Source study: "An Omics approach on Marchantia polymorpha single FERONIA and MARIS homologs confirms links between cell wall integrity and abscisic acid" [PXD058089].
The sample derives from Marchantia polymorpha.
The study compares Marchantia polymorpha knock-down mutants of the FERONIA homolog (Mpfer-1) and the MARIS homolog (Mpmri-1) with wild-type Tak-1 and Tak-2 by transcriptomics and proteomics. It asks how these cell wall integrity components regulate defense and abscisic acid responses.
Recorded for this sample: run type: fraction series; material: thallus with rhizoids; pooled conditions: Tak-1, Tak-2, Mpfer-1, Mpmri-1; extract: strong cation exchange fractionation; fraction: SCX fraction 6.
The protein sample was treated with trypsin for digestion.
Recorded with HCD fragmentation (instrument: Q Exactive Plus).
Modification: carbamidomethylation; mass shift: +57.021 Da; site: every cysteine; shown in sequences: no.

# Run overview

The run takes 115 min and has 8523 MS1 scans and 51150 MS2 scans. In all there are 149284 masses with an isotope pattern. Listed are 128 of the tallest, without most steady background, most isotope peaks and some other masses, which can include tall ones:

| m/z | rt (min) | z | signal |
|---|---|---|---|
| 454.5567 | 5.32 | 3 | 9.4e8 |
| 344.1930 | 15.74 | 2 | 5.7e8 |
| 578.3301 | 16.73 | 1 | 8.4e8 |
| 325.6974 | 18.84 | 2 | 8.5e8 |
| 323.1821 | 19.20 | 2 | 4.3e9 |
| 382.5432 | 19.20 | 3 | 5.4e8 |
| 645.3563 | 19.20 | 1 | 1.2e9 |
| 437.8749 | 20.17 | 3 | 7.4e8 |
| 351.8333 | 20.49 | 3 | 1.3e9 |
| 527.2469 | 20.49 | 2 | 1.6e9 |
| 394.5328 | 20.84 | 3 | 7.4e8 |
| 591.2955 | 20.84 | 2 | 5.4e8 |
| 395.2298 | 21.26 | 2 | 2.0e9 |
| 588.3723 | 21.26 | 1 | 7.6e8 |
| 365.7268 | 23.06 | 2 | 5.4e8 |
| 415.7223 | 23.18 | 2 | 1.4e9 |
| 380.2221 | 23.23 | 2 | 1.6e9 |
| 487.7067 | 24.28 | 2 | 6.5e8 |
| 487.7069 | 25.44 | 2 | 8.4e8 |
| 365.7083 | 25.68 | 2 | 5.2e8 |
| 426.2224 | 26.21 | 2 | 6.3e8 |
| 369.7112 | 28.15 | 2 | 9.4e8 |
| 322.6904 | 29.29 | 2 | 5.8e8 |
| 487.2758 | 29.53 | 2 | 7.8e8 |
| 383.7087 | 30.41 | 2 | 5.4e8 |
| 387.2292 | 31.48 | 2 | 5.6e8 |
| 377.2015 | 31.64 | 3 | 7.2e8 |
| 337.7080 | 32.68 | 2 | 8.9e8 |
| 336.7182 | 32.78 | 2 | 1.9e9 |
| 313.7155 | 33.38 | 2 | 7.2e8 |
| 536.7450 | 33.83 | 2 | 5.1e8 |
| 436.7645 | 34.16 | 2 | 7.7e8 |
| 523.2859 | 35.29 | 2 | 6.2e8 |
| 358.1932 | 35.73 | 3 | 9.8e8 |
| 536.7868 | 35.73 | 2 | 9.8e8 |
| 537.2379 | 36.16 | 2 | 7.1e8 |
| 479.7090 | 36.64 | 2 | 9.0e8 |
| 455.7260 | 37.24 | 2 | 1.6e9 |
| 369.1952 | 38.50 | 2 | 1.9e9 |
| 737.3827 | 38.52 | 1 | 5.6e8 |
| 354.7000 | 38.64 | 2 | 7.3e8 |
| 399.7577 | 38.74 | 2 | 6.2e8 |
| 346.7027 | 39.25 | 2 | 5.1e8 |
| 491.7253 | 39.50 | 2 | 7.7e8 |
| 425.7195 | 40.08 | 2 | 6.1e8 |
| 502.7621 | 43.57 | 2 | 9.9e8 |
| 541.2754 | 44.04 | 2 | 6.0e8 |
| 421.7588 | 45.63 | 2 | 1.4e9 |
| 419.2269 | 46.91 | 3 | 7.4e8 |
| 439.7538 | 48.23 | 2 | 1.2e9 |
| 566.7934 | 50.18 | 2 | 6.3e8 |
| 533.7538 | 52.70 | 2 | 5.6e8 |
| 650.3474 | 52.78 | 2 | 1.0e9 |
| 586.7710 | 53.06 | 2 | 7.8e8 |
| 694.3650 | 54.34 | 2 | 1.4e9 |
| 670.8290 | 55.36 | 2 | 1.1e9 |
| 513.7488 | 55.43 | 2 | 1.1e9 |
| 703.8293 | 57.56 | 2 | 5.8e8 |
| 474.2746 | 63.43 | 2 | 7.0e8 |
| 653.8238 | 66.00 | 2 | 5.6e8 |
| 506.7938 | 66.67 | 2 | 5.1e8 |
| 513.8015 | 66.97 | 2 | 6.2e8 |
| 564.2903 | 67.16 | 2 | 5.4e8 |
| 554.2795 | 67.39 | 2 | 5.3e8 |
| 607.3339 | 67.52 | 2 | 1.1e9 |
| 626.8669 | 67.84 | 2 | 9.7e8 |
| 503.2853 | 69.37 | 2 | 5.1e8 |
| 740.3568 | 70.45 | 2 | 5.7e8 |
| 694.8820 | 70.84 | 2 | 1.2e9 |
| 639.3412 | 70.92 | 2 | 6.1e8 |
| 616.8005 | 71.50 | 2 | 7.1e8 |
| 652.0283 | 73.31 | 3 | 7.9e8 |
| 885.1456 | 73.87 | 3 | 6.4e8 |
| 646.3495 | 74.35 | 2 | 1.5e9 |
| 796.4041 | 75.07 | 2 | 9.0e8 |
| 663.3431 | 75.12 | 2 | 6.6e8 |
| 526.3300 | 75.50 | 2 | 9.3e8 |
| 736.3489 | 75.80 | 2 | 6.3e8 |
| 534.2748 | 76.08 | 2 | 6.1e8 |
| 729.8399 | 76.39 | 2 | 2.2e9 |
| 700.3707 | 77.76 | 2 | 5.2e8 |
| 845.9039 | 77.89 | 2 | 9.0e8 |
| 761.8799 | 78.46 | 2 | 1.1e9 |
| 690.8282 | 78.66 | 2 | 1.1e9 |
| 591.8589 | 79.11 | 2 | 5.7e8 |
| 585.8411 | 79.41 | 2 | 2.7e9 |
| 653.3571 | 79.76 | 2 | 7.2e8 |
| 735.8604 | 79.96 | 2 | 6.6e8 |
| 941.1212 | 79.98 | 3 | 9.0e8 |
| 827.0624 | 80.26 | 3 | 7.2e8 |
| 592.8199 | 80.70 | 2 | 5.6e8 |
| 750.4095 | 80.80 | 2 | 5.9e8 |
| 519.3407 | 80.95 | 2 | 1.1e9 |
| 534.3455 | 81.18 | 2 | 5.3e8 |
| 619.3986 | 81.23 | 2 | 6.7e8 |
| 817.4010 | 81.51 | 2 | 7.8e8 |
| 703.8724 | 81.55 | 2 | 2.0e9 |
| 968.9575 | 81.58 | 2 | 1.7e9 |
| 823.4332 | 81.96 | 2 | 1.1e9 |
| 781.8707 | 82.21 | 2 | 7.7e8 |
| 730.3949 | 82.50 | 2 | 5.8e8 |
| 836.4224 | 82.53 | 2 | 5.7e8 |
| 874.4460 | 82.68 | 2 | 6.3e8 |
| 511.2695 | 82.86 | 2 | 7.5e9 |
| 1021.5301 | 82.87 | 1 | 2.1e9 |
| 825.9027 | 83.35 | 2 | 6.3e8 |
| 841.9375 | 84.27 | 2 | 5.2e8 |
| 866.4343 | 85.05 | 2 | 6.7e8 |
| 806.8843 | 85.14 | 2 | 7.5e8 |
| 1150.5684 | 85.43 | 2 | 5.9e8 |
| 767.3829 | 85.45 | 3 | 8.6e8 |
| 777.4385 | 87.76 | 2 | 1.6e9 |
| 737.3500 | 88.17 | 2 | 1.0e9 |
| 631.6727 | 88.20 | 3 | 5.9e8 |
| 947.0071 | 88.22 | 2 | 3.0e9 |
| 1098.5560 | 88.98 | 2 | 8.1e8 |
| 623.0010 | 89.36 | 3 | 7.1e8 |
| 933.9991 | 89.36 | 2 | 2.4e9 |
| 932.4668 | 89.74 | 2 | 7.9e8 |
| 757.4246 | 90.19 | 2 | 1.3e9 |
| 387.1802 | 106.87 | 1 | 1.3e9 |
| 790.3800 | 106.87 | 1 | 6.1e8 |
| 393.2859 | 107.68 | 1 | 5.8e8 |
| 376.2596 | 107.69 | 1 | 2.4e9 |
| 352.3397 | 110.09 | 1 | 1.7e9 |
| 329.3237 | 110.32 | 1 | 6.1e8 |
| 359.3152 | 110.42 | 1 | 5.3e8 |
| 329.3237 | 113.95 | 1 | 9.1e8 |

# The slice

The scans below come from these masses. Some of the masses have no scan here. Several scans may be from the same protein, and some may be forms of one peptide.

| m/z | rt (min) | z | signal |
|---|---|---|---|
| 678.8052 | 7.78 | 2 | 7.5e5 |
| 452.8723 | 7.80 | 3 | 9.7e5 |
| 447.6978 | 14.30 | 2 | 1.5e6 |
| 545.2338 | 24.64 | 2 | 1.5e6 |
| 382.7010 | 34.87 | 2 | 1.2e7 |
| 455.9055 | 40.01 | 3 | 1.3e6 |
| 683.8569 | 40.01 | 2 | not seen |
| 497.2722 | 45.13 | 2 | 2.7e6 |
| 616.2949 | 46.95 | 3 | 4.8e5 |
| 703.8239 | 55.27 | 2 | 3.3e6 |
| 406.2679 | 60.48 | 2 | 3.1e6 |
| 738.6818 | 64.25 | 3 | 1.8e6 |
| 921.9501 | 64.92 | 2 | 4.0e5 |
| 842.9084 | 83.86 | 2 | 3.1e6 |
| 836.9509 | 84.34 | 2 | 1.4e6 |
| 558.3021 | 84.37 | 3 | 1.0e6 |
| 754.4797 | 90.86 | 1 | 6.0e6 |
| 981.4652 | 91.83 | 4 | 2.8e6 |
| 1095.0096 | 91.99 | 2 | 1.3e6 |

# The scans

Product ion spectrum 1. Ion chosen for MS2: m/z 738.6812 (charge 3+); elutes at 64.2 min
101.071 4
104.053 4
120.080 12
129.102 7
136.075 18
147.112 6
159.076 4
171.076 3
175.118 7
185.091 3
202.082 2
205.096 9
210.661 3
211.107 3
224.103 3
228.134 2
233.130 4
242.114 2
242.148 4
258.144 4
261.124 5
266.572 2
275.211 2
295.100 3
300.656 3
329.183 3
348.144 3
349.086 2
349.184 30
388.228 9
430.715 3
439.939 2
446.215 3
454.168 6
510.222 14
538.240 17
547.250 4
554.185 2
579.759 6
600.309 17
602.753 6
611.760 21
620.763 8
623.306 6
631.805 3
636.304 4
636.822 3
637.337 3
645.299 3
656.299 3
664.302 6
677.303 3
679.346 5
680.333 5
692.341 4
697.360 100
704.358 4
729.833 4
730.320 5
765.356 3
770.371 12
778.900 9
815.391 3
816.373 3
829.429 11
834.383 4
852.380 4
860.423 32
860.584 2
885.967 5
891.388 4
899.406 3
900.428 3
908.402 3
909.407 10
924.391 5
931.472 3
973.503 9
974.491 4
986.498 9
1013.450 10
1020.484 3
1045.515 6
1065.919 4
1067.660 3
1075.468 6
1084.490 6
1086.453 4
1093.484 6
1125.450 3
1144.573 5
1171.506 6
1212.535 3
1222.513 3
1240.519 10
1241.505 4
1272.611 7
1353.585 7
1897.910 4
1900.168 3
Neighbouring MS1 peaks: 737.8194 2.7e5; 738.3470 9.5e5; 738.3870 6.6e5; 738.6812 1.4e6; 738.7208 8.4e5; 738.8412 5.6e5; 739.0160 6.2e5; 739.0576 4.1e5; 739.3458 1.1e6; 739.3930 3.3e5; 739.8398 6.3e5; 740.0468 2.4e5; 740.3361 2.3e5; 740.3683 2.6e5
Rank 1: DSGGHPLTSGPSM(ox)IYPPDNVR isolated at M+1 [99%]
Source protein: ELYS-like domain-containing protein (AXG93_411s1160, A0A176VFS3)
Matched peaks:
175.118,y1
388.228,y3
600.309,y5
300.656,y5^2+
697.360,y6
349.184,y6^2+
860.423,y7
430.715,y7^2+
973.503,y8
454.168,b5
664.302,b7
765.356,b8
852.380,b9
909.407,b10
1093.484,b12
547.250,b12^2+
1240.519,b13
620.763,b13^2+
677.303,b14^2+
679.346,y6-H2O
680.333,y6-NH3
891.388,b10-H2O
1075.468,b12-H2O
538.240,b12-H2O^2+
1222.513,b13-H2O
611.760,b13-H2O^2+
636.304,a7
185.091,int(PS)
202.082,int(SGG)
224.103,int(SGP-H2O)
233.130,int(M(ox)I-CO)
242.114,int(SGP)
261.124,int(M(ox)I)
104.053,immonium M
136.075,immonium Y

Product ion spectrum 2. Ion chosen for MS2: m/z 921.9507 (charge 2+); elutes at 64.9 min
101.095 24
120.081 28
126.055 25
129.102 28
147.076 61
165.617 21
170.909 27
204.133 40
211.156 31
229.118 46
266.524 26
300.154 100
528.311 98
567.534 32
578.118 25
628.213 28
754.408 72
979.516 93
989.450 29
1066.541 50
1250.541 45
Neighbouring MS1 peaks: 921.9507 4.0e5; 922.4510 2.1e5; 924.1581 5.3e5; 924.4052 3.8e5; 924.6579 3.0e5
Rank 1: DIAFENSSPQPEPGAVGK [90%]
Source protein: Pectinesterase (AXG93_812s1110, A0A176W094)
Matched peaks:
204.133,y2
528.311,y6
754.408,y8
979.516,y10
1066.541,y11
229.118,b2
300.154,b3
129.102,y1-H2O
120.081,immonium F

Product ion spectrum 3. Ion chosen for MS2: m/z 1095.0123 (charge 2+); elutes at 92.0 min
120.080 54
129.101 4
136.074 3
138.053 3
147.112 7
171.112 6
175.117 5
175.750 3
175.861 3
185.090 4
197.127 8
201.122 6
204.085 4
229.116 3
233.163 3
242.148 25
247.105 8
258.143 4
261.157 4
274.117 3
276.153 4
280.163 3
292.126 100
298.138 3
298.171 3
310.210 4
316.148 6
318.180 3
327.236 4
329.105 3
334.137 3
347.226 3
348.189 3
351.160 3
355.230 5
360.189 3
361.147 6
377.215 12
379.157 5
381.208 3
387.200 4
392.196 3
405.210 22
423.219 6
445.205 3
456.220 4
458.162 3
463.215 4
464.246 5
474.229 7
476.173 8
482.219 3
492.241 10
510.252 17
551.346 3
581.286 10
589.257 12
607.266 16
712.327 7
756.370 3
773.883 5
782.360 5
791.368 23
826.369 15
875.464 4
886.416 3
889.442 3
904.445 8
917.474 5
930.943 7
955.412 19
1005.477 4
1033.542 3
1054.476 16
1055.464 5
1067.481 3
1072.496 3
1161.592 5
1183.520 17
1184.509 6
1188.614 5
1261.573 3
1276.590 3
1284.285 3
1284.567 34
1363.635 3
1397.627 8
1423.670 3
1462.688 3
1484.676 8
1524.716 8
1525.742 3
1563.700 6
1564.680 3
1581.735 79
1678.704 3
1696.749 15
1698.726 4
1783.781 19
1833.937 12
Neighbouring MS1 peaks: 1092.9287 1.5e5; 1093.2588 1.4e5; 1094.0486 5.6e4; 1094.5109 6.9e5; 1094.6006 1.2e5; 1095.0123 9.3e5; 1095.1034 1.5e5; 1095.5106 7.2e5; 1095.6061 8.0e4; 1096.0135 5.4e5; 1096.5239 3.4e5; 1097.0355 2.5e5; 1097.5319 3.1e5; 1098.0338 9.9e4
Rank 1: SGFLSDPSLTEVENMASFEK isolated at M+1 [99%]
Source protein: ELYS-like domain-containing protein (AXG93_411s1160, A0A176VFS3)
Matched peaks:
147.112,y1
276.153,y2
423.219,y3
510.252,y4
581.286,y5
712.327,y6
826.369,y7
955.412,y8
1054.476,y9
1183.520,y10
1284.567,y11
1484.676,y13
1581.735,y14
791.368,y14^2+
1696.749,y15
1783.781,y16
292.126,b3
405.210,b4
492.241,b5
607.266,b6
1005.477,b10
129.101,y1-H2O
258.143,y2-H2O
782.360,y14-H2O^2+
274.117,b3-H2O
387.200,b4-H2O
474.229,b5-H2O
589.257,b6-H2O
886.416,b9-H2O
377.215,a4
464.246,a5
185.090,int(PS)
201.122,int(LS)
229.116,int(EV)
233.163,int(FL-CO)
261.157,int(FL)
280.163,int(PSL-H2O)
298.138,int(LSD-H2O)
298.171,int(PSL)
316.148,int(LSD)
318.180,int(GFL)
348.189,int(FLS)
463.215,int(FLSD)
120.080,immonium F

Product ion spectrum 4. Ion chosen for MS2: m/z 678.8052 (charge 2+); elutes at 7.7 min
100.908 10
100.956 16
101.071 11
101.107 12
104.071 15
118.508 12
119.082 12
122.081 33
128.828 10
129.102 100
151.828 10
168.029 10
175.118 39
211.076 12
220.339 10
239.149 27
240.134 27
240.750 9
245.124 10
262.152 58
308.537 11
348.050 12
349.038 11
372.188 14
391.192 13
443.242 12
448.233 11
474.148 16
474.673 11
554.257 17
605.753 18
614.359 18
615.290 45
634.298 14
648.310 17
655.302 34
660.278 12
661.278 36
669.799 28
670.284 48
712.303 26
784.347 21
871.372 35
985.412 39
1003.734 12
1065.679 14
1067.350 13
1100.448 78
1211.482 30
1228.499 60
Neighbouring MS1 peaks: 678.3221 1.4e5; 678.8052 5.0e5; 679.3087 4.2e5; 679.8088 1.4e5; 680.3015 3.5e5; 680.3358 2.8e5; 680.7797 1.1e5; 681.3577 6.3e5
Rank 1: KQDNSETYESR [99%]
Source protein: ELYS-like domain-containing protein (AXG93_411s1160, A0A176VFS3)
Matched peaks:
175.118,y1
262.152,y2
391.192,y3
554.257,y4
655.302,y5
784.347,y6
871.372,y7
985.412,y8
1100.448,y9
1228.499,y10
372.188,b3
245.124,y2-NH3
1211.482,y10-NH3
605.753,y10-H2O^2+
239.149,b2-H2O
240.134,b2-NH3
101.107,a1
669.799,prec-H2O^2+
670.284,prec-NH3^2+
101.071,immonium Q

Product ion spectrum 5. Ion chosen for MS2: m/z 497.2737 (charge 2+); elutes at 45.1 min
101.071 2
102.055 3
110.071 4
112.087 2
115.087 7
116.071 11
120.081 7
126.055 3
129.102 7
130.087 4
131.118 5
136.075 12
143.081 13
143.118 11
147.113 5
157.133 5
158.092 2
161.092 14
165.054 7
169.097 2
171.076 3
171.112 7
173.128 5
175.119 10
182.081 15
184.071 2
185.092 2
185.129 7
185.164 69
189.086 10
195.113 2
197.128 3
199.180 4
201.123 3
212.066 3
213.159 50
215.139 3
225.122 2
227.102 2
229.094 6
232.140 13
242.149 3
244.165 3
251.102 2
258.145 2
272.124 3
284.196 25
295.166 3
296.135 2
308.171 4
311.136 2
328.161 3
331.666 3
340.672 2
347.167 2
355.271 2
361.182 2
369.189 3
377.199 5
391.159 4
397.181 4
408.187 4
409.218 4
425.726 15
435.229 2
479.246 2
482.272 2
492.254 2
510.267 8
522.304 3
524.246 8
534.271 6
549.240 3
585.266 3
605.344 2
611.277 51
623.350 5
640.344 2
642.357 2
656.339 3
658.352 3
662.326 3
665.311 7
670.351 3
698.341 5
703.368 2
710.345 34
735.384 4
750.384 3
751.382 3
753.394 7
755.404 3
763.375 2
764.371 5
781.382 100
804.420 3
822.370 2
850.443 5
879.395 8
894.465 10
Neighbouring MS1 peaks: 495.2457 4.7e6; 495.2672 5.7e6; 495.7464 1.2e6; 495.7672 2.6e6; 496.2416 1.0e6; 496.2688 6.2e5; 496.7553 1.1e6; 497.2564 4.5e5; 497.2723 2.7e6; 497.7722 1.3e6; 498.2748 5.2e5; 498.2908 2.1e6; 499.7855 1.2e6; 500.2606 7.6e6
Rank 1: VLAVSYEGR [99%]
Source protein: DUF676 domain-containing protein (Mp_4g08030, A0AAF6B7M4)
Matched peaks:
175.119,y1
232.140,y2
361.182,y3
524.246,y4
611.277,y5
710.345,y6
781.382,y7
894.465,y8
213.159,b2
284.196,b3
158.092,y1-NH3
763.375,y7-H2O
185.164,a2
143.118,int(AV-CO)
157.133,int(LA-CO)
171.112,int(AV)
185.129,int(LA)
251.102,int(SY)
258.145,int(AVS)
102.055,immonium E
112.087,immonium R-NH3
136.075,immonium Y

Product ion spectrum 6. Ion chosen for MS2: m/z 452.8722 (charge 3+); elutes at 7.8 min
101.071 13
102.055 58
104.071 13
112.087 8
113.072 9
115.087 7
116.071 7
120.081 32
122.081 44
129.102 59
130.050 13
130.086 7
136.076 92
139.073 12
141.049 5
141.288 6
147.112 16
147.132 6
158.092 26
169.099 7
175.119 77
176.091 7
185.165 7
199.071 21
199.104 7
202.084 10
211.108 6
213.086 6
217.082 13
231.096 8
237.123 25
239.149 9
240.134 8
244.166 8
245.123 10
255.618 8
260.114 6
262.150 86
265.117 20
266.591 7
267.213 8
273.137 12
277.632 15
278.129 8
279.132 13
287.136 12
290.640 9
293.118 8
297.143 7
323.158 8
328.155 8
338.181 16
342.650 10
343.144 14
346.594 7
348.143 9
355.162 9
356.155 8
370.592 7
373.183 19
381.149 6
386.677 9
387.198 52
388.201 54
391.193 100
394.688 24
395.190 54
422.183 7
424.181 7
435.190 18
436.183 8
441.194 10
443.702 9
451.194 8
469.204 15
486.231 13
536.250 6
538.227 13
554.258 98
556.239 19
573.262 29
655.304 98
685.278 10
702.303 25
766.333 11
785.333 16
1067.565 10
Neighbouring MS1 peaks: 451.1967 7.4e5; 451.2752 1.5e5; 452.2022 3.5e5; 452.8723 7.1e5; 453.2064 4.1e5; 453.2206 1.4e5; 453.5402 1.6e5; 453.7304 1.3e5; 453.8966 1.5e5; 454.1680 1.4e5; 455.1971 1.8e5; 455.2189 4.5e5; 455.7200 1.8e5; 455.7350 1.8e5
The same neutral mass as scan 4, at another charge and at about the same time. The peaks in common include scan 4's y1, y2, y3, y4 and y5.
Rank 1: KQDNSETYESR [99%]
Source protein: ELYS-like domain-containing protein (AXG93_411s1160, A0A176VFS3)
Matched peaks:
175.119,y1
262.150,y2
391.193,y3
554.258,y4
277.632,y4^2+
655.304,y5
328.155,y5^2+
486.231,b4
573.262,b5
287.136,b5^2+
702.303,b6
158.092,y1-NH3
245.123,y2-NH3
373.183,y3-H2O
536.250,y4-H2O
766.333,y6-H2O
239.149,b2-H2O
240.134,b2-NH3
120.081,b2-H2O^2+
355.162,b3-NH3
469.204,b4-NH3
556.239,b5-NH3
278.129,b5-H2O^2+
685.278,b6-NH3
342.650,b6-H2O^2+
343.144,b6-NH3^2+
199.071,int(SE-H2O)
202.084,int(NS)
213.086,int(ET-H2O)
217.082,int(SE)
231.096,int(ET)
237.123,int(TY-CO)
265.117,int(TY)
101.071,immonium Q
102.055,immonium E
112.087,immonium R-NH3
136.076,immonium Y

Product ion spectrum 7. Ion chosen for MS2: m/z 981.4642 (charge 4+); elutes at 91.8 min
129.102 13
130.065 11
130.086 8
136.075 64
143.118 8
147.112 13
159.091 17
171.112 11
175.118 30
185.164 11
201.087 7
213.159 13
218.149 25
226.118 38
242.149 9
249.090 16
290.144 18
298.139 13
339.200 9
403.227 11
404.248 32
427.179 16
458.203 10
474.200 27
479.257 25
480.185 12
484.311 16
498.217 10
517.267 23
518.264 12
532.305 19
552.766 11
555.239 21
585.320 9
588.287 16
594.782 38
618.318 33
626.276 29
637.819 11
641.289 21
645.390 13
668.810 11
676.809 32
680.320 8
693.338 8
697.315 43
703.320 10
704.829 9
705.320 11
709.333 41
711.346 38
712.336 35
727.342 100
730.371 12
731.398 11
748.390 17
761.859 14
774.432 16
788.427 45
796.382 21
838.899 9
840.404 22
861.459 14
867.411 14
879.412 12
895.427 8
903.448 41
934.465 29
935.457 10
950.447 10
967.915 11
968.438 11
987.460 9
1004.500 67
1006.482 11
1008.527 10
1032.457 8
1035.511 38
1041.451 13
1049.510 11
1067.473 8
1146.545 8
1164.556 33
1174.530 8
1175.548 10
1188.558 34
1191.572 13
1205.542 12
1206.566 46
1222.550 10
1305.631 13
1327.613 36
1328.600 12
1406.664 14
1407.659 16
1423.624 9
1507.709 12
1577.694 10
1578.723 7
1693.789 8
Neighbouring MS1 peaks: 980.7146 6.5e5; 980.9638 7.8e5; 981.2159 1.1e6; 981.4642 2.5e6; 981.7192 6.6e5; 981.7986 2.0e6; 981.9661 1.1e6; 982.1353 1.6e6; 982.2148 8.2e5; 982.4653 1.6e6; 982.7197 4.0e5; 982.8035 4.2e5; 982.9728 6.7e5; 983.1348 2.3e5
Rank 1: HYFKDCKIVGSIDYIFGN(deam)GQSYYETCELQSVAK isolated at M+2 [75%]; or HYFKDCKIVGSIDYIFGNGQSYYETCELQSVAK isolated at M+3 [10%]; or something unlisted [15%]
Deamidation and a 13C precursor both add about 1 Da.
Source protein: Pectinesterase (AXG93_812s1110, A0A176W094)
Matched peaks (top candidate):
147.112,y1
218.149,y2
404.248,y4
532.305,y5
645.390,y6
774.432,y7
934.465,y8
1035.511,y9
518.264,y9^2+
1164.556,y10
1327.613,y11
1577.694,y13
967.915,y17^2+
1041.451,y18^2+
1191.572,b9
129.102,y1-H2O
130.086,y1-NH3
1146.545,y10-H2O
1032.457,y18-H2O^2+
1328.600,y23-NH3^2+
136.075,immonium Y

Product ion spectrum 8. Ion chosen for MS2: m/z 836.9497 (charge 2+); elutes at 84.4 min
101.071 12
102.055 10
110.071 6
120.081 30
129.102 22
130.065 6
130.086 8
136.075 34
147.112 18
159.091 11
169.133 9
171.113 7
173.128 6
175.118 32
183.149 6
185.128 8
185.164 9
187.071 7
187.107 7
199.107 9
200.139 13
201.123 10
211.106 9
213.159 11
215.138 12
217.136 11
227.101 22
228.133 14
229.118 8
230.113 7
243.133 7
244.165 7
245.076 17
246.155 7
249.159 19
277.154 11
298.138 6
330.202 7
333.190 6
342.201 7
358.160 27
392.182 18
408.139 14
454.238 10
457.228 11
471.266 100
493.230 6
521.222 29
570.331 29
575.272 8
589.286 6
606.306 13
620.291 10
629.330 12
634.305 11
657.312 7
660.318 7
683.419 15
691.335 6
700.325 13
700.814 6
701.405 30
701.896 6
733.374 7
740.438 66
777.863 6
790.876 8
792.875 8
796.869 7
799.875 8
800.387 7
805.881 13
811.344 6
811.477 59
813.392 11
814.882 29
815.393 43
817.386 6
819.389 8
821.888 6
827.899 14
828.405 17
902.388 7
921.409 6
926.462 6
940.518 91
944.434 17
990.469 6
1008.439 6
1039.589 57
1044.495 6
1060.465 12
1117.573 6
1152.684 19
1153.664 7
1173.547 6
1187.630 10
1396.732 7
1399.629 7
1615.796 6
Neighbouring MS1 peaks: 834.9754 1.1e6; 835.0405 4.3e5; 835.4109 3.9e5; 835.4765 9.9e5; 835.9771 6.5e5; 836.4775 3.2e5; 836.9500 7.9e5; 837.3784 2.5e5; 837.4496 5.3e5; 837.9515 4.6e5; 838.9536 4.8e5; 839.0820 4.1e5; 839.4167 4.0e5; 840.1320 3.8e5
Rank 1: LYDELVEAGLVPQAR [99%]
Source protein: ELYS-like domain-containing protein (AXG93_411s1160, A0A176VFS3)
Matched peaks:
175.118,y1
246.155,y2
471.266,y4
570.331,y5
683.419,y6
740.438,y7
811.477,y8
940.518,y9
1039.589,y10
1396.732,y13
277.154,b2
392.182,b3
521.222,b4
634.305,b5
733.374,b6
990.469,b9
454.238,y4-NH3
249.159,a2
493.230,a4
171.113,int(GL)
185.164,int(LV-CO)
201.123,int(VE-CO)
211.106,int(VE-H2O)
213.159,int(LV)
215.138,int(EL-CO)
229.118,int(VE)
243.133,int(EL)
245.076,int(DE)
342.201,int(ELV)
358.160,int(DEL)
408.139,int(YDE)
457.228,int(DELV)
101.071,immonium Q
102.055,immonium E
136.075,immonium Y

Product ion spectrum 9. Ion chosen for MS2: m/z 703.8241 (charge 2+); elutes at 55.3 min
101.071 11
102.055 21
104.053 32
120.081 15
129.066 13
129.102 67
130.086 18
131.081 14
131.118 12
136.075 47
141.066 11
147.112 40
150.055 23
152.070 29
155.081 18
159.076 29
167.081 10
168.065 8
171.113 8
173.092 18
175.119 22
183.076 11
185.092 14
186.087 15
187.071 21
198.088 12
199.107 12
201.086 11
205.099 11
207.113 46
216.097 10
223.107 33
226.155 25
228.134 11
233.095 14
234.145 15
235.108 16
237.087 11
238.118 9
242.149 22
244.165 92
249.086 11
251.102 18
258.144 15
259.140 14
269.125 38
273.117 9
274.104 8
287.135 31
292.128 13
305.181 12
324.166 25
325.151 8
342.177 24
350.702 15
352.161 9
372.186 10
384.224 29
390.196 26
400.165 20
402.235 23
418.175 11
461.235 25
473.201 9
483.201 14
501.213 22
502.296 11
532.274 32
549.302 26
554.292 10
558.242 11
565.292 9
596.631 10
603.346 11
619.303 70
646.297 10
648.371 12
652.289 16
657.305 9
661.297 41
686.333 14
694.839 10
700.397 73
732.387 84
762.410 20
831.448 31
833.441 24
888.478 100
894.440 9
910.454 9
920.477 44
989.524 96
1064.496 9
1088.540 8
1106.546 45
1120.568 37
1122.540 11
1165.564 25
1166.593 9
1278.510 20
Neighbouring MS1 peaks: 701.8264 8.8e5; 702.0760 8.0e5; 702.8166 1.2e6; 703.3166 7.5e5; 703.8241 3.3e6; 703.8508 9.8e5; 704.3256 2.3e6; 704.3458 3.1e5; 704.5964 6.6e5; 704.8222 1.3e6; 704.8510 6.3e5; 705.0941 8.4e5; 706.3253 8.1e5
Rank 1: unknown

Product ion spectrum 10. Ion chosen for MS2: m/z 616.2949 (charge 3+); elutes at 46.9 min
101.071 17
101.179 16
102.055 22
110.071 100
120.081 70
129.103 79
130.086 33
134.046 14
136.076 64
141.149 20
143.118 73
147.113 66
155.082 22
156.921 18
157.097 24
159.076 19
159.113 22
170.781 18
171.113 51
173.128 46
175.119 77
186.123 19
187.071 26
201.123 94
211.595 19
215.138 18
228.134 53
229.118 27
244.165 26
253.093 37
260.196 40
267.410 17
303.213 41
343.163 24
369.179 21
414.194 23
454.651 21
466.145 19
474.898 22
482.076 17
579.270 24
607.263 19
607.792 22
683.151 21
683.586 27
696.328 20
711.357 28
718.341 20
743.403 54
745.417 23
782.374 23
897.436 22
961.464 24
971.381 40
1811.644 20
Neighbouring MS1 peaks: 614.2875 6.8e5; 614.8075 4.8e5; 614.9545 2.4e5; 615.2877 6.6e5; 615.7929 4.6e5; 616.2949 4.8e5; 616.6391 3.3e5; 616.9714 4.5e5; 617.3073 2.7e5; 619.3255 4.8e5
Rank 1: no reliable match

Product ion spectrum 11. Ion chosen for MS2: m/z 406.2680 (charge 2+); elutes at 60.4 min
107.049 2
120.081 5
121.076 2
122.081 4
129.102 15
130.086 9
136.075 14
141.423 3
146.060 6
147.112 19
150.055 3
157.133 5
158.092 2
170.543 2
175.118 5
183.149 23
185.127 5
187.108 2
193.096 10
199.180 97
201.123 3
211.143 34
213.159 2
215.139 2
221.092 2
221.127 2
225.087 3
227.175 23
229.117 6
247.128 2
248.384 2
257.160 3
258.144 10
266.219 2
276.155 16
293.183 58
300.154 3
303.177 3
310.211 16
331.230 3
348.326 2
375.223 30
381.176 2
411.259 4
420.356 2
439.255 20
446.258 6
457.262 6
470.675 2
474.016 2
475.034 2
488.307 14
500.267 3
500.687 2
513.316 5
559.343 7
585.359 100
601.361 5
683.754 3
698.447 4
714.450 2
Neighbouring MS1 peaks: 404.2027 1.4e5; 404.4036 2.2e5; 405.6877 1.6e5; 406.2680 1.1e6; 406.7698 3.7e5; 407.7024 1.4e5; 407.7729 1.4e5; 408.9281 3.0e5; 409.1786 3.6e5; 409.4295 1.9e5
Rank 1: LLPLVEK [95%]
Source protein: Non-haem dioxygenase N-terminal domain-containing protein (Mp_1g02370, A0AAF6AKP8)
Matched peaks:
147.112,y1
276.155,y2
375.223,y3
488.307,y4
585.359,y5
293.183,y5^2+
698.447,y6
227.175,b2
129.102,y1-H2O
130.086,y1-NH3
258.144,y2-H2O
199.180,a2
183.149,int(LP-CO)
201.123,int(VE-CO)
211.143,int(LP)
213.159,int(LV)
229.117,int(VE)
310.211,int(PLV)
439.255,int(PLVE)

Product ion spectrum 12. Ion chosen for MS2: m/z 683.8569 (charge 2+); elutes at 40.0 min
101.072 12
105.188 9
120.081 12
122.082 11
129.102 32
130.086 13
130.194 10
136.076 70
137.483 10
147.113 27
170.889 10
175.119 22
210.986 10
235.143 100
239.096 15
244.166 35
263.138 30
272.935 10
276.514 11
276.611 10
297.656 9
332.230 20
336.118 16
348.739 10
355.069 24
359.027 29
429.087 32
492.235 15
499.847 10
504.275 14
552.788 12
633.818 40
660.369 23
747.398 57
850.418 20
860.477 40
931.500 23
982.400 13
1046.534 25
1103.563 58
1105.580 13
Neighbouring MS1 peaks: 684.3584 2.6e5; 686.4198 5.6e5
Rank 1: VYGDALSGVGDGKK isolated at M+1 [99%]
Source protein: Large ribosomal subunit protein bL28m (AXG93_731s1030, A0A176VNR9)
Matched peaks:
147.113,y1
332.230,y3
504.275,y5
660.369,y7
747.398,y8
860.477,y9
1046.534,y11
1103.563,y12
633.818,y13^2+
263.138,b2
129.102,y1-H2O
130.086,y1-NH3
235.143,a2
336.118,int(YGD)
136.076,immonium Y

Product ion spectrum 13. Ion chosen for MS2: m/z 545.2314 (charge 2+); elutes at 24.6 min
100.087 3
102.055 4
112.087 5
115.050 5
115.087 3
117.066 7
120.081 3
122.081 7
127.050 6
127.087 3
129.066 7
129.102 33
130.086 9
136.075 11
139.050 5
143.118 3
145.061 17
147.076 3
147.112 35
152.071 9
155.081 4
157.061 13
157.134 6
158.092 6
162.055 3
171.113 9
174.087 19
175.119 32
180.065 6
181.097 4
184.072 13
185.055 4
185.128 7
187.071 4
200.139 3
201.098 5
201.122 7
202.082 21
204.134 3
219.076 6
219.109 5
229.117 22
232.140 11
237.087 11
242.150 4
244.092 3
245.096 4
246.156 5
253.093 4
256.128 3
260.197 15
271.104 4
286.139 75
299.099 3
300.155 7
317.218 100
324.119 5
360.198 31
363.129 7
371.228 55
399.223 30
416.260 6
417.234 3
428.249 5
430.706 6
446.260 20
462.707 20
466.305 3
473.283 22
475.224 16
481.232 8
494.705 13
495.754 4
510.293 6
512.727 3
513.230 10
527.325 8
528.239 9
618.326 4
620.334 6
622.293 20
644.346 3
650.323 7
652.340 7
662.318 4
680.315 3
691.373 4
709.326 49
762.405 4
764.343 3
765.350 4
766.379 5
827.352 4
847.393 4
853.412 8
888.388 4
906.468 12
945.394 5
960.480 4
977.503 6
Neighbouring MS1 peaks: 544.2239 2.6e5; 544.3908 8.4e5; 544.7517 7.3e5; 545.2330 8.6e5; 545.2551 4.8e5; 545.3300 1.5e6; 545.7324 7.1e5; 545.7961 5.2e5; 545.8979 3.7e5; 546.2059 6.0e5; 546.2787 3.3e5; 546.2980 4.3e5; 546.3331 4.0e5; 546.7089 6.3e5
Rank 1: unknown
Seems to contain ions of: IAGSAAATATTR (2+), giving y1 175.119, b2 185.128, b3 242.150, y6 620.334, y7 691.373, y8 762.405, y10 906.468, y11 977.503

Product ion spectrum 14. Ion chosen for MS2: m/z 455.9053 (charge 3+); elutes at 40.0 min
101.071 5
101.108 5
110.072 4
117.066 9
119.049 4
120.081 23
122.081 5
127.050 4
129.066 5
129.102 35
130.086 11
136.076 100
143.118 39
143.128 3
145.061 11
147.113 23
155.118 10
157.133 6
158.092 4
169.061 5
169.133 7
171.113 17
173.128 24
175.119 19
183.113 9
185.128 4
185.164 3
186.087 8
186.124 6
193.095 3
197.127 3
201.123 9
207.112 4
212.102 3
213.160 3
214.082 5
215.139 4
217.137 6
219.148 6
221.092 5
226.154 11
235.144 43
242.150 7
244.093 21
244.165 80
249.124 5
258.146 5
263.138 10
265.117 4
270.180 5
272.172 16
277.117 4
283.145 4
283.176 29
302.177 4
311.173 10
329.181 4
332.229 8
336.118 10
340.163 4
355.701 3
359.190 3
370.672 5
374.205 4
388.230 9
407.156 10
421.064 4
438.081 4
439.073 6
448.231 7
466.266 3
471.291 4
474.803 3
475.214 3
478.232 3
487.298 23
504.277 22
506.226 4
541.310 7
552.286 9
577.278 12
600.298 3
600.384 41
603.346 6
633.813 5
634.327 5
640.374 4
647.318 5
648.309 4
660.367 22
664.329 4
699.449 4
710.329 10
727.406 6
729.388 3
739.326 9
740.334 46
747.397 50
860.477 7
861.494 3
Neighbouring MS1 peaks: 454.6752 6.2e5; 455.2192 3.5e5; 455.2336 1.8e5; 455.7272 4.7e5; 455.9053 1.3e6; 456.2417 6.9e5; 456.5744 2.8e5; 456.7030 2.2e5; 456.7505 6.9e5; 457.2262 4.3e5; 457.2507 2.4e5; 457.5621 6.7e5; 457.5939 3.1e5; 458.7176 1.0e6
Rank 1: VYGDALSGVGDGKK [99%]
Source protein: Large ribosomal subunit protein bL28m (AXG93_731s1030, A0A176VNR9)
Matched peaks:
147.113,y1
332.229,y3
504.277,y5
603.346,y6
302.177,y6^2+
660.367,y7
747.397,y8
374.205,y8^2+
860.477,y9
466.266,y10^2+
552.286,y12^2+
633.813,y13^2+
263.138,b2
506.226,b5
129.102,y1-H2O
130.086,y1-NH3
729.388,y8-H2O
235.144,a2
478.232,a5
244.093,int(GDA)
258.146,int(LSG)
329.181,int(ALSG)
336.118,int(YGD)
407.156,int(YGDA)
101.108,immonium K
136.076,immonium Y

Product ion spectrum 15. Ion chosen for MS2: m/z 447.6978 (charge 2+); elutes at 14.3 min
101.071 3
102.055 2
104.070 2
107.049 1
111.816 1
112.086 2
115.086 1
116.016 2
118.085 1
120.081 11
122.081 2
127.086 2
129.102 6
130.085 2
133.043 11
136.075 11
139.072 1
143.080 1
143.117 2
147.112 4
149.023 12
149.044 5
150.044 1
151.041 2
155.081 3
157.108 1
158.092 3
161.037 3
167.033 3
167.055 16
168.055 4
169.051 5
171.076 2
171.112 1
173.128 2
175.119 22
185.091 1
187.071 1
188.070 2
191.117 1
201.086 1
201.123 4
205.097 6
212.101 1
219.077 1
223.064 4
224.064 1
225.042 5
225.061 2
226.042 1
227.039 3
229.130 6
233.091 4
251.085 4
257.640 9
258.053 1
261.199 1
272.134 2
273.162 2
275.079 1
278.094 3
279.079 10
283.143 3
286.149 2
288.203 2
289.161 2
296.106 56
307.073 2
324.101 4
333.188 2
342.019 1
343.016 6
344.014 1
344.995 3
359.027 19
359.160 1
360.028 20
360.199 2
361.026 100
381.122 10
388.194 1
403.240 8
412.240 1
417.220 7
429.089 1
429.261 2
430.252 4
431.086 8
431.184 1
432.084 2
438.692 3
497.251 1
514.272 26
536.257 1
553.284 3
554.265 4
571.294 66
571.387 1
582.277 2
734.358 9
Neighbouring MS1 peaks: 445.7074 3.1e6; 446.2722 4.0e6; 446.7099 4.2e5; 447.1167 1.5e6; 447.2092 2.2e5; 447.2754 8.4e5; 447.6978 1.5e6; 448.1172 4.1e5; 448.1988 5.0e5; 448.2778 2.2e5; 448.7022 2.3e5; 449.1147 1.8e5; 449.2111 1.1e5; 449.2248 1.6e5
Rank 1: CYGPGANR [99%]
Source protein: Pectinesterase (AXG93_812s1110, A0A176W094)
Matched peaks:
175.119,y1
289.161,y2
360.199,y3
417.220,y4
514.272,y5
257.640,y5^2+
571.294,y6
286.149,y6^2+
734.358,y7
324.101,b2
381.122,b3
157.108,y1-H2O
158.092,y1-NH3
272.134,y2-NH3
554.265,y6-NH3
133.043,a1
296.106,a2
438.692,prec-H2O^2+
127.086,int(GP-CO)
155.081,int(GP)
212.101,int(GPG)
112.086,immonium R-NH3
136.075,immonium Y

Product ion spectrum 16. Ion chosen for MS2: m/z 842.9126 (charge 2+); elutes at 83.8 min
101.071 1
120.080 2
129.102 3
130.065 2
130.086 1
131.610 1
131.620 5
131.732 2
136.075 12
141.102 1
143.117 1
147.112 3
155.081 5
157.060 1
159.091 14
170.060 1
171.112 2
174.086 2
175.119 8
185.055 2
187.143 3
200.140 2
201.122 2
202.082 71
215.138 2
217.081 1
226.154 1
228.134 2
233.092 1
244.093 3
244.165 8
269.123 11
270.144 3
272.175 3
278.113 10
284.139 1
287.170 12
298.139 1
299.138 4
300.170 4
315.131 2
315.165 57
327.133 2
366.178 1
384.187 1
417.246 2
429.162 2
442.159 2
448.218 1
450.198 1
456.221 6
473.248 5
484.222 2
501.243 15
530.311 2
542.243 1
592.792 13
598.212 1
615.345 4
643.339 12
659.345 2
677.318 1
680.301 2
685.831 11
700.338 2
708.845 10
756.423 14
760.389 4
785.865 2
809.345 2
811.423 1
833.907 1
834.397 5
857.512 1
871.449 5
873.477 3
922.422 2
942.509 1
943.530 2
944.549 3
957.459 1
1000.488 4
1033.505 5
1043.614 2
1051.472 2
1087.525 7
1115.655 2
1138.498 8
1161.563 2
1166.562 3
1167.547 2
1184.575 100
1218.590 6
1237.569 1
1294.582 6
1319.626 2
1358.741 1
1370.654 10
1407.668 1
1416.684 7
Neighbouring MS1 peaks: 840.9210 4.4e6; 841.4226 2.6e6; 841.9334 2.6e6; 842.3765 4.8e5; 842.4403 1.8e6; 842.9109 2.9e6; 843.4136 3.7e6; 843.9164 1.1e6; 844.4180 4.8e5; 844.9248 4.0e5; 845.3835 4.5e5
Rank 1: SNIWPSEDLPELER [99%]
Source protein: Non-haem dioxygenase N-terminal domain-containing protein (Mp_1g02370, A0AAF6AKP8)
Matched peaks:
175.119,y1
417.246,y3
643.339,y5
756.423,y6
871.449,y7
1000.488,y8
1087.525,y9
1184.575,y10
592.792,y10^2+
1370.654,y11
685.831,y11^2+
202.082,b2
315.165,b3
501.243,b4
1166.562,y10-H2O
1167.547,y10-NH3
677.318,y11-NH3^2+
185.055,b2-NH3
298.139,b3-NH3
484.222,b4-NH3
174.086,a2
287.170,a3
473.248,a4
833.907,prec-H2O^2+
834.397,prec-NH3^2+
200.140,int(NI-CO)
217.081,int(SE)
228.134,int(NI)
272.175,int(IW-CO)
284.139,int(WP)
300.170,int(IW)
429.162,int(PSED)
542.243,int(PSEDL)
159.091,immonium W

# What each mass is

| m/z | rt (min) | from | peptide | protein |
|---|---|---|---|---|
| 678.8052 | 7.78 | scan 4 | KQDNSETYESR | ELYS-like domain-containing protein (A0A176VFS3) |
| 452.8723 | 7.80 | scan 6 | KQDNSETYESR | ELYS-like domain-containing protein (A0A176VFS3) |
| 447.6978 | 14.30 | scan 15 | CYGPGANR | Pectinesterase (A0A176W094) |
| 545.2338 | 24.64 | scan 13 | unassigned | - |
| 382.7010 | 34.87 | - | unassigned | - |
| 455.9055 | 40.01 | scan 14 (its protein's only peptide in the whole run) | VYGDALSGVGDGKK | Large ribosomal subunit protein bL28m (A0A176VNR9) (rests on one peptide) |
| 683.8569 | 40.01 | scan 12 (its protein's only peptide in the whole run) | VYGDALSGVGDGKK isolated at M+1 | Large ribosomal subunit protein bL28m (A0A176VNR9) (rests on one peptide) |
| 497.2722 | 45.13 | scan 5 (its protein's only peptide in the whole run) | VLAVSYEGR | DUF676 domain-containing protein (A0AAF6B7M4) (rests on one peptide) |
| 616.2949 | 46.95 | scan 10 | unassigned | - |
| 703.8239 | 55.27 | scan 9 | unassigned | - |
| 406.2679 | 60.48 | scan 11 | LLPLVEK | Non-haem dioxygenase N-terminal domain-containing protein (A0AAF6AKP8) |
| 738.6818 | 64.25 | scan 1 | DSGGHPLTSGPSM(ox)IYPPDNVR isolated at M+1 | ELYS-like domain-containing protein (A0A176VFS3) |
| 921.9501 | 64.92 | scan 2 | DIAFENSSPQPEPGAVGK | Pectinesterase (A0A176W094) |
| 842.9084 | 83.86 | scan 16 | SNIWPSEDLPELER | Non-haem dioxygenase N-terminal domain-containing protein (A0AAF6AKP8) |
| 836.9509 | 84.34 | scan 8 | LYDELVEAGLVPQAR | ELYS-like domain-containing protein (A0A176VFS3) |
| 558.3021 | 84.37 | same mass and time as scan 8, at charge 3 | LYDELVEAGLVPQAR | ELYS-like domain-containing protein (A0A176VFS3) |
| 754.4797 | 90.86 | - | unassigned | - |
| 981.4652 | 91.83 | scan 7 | HYFKDCKIVGSIDYIFGN(deam)GQSYYETCELQSVAK isolated at M+2 (uncertain) | Pectinesterase (A0A176W094) |
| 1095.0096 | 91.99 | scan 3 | SGFLSDPSLTEVENMASFEK isolated at M+1 | ELYS-like domain-containing protein (A0A176VFS3) |

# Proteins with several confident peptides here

- Scans 1, 3, 4, 6 and 8: 4 peptides of ELYS-like domain-containing protein (AXG93_411s1160, A0A176VFS3). These scans cover residues 138-152, 401-421, 597-607 and 689-708 of its 781 residues.
- Scans 2, 7 and 15: 3 peptides of Pectinesterase (AXG93_812s1110, A0A176W094). These scans cover residues 173-190, 223-255 and 324-331 of its 366 residues.
- Scans 11 and 16: 2 peptides of Non-haem dioxygenase N-terminal domain-containing protein (Mp_1g02370, A0AAF6AKP8). These scans cover residues 57-63 and 129-142 of its 369 residues.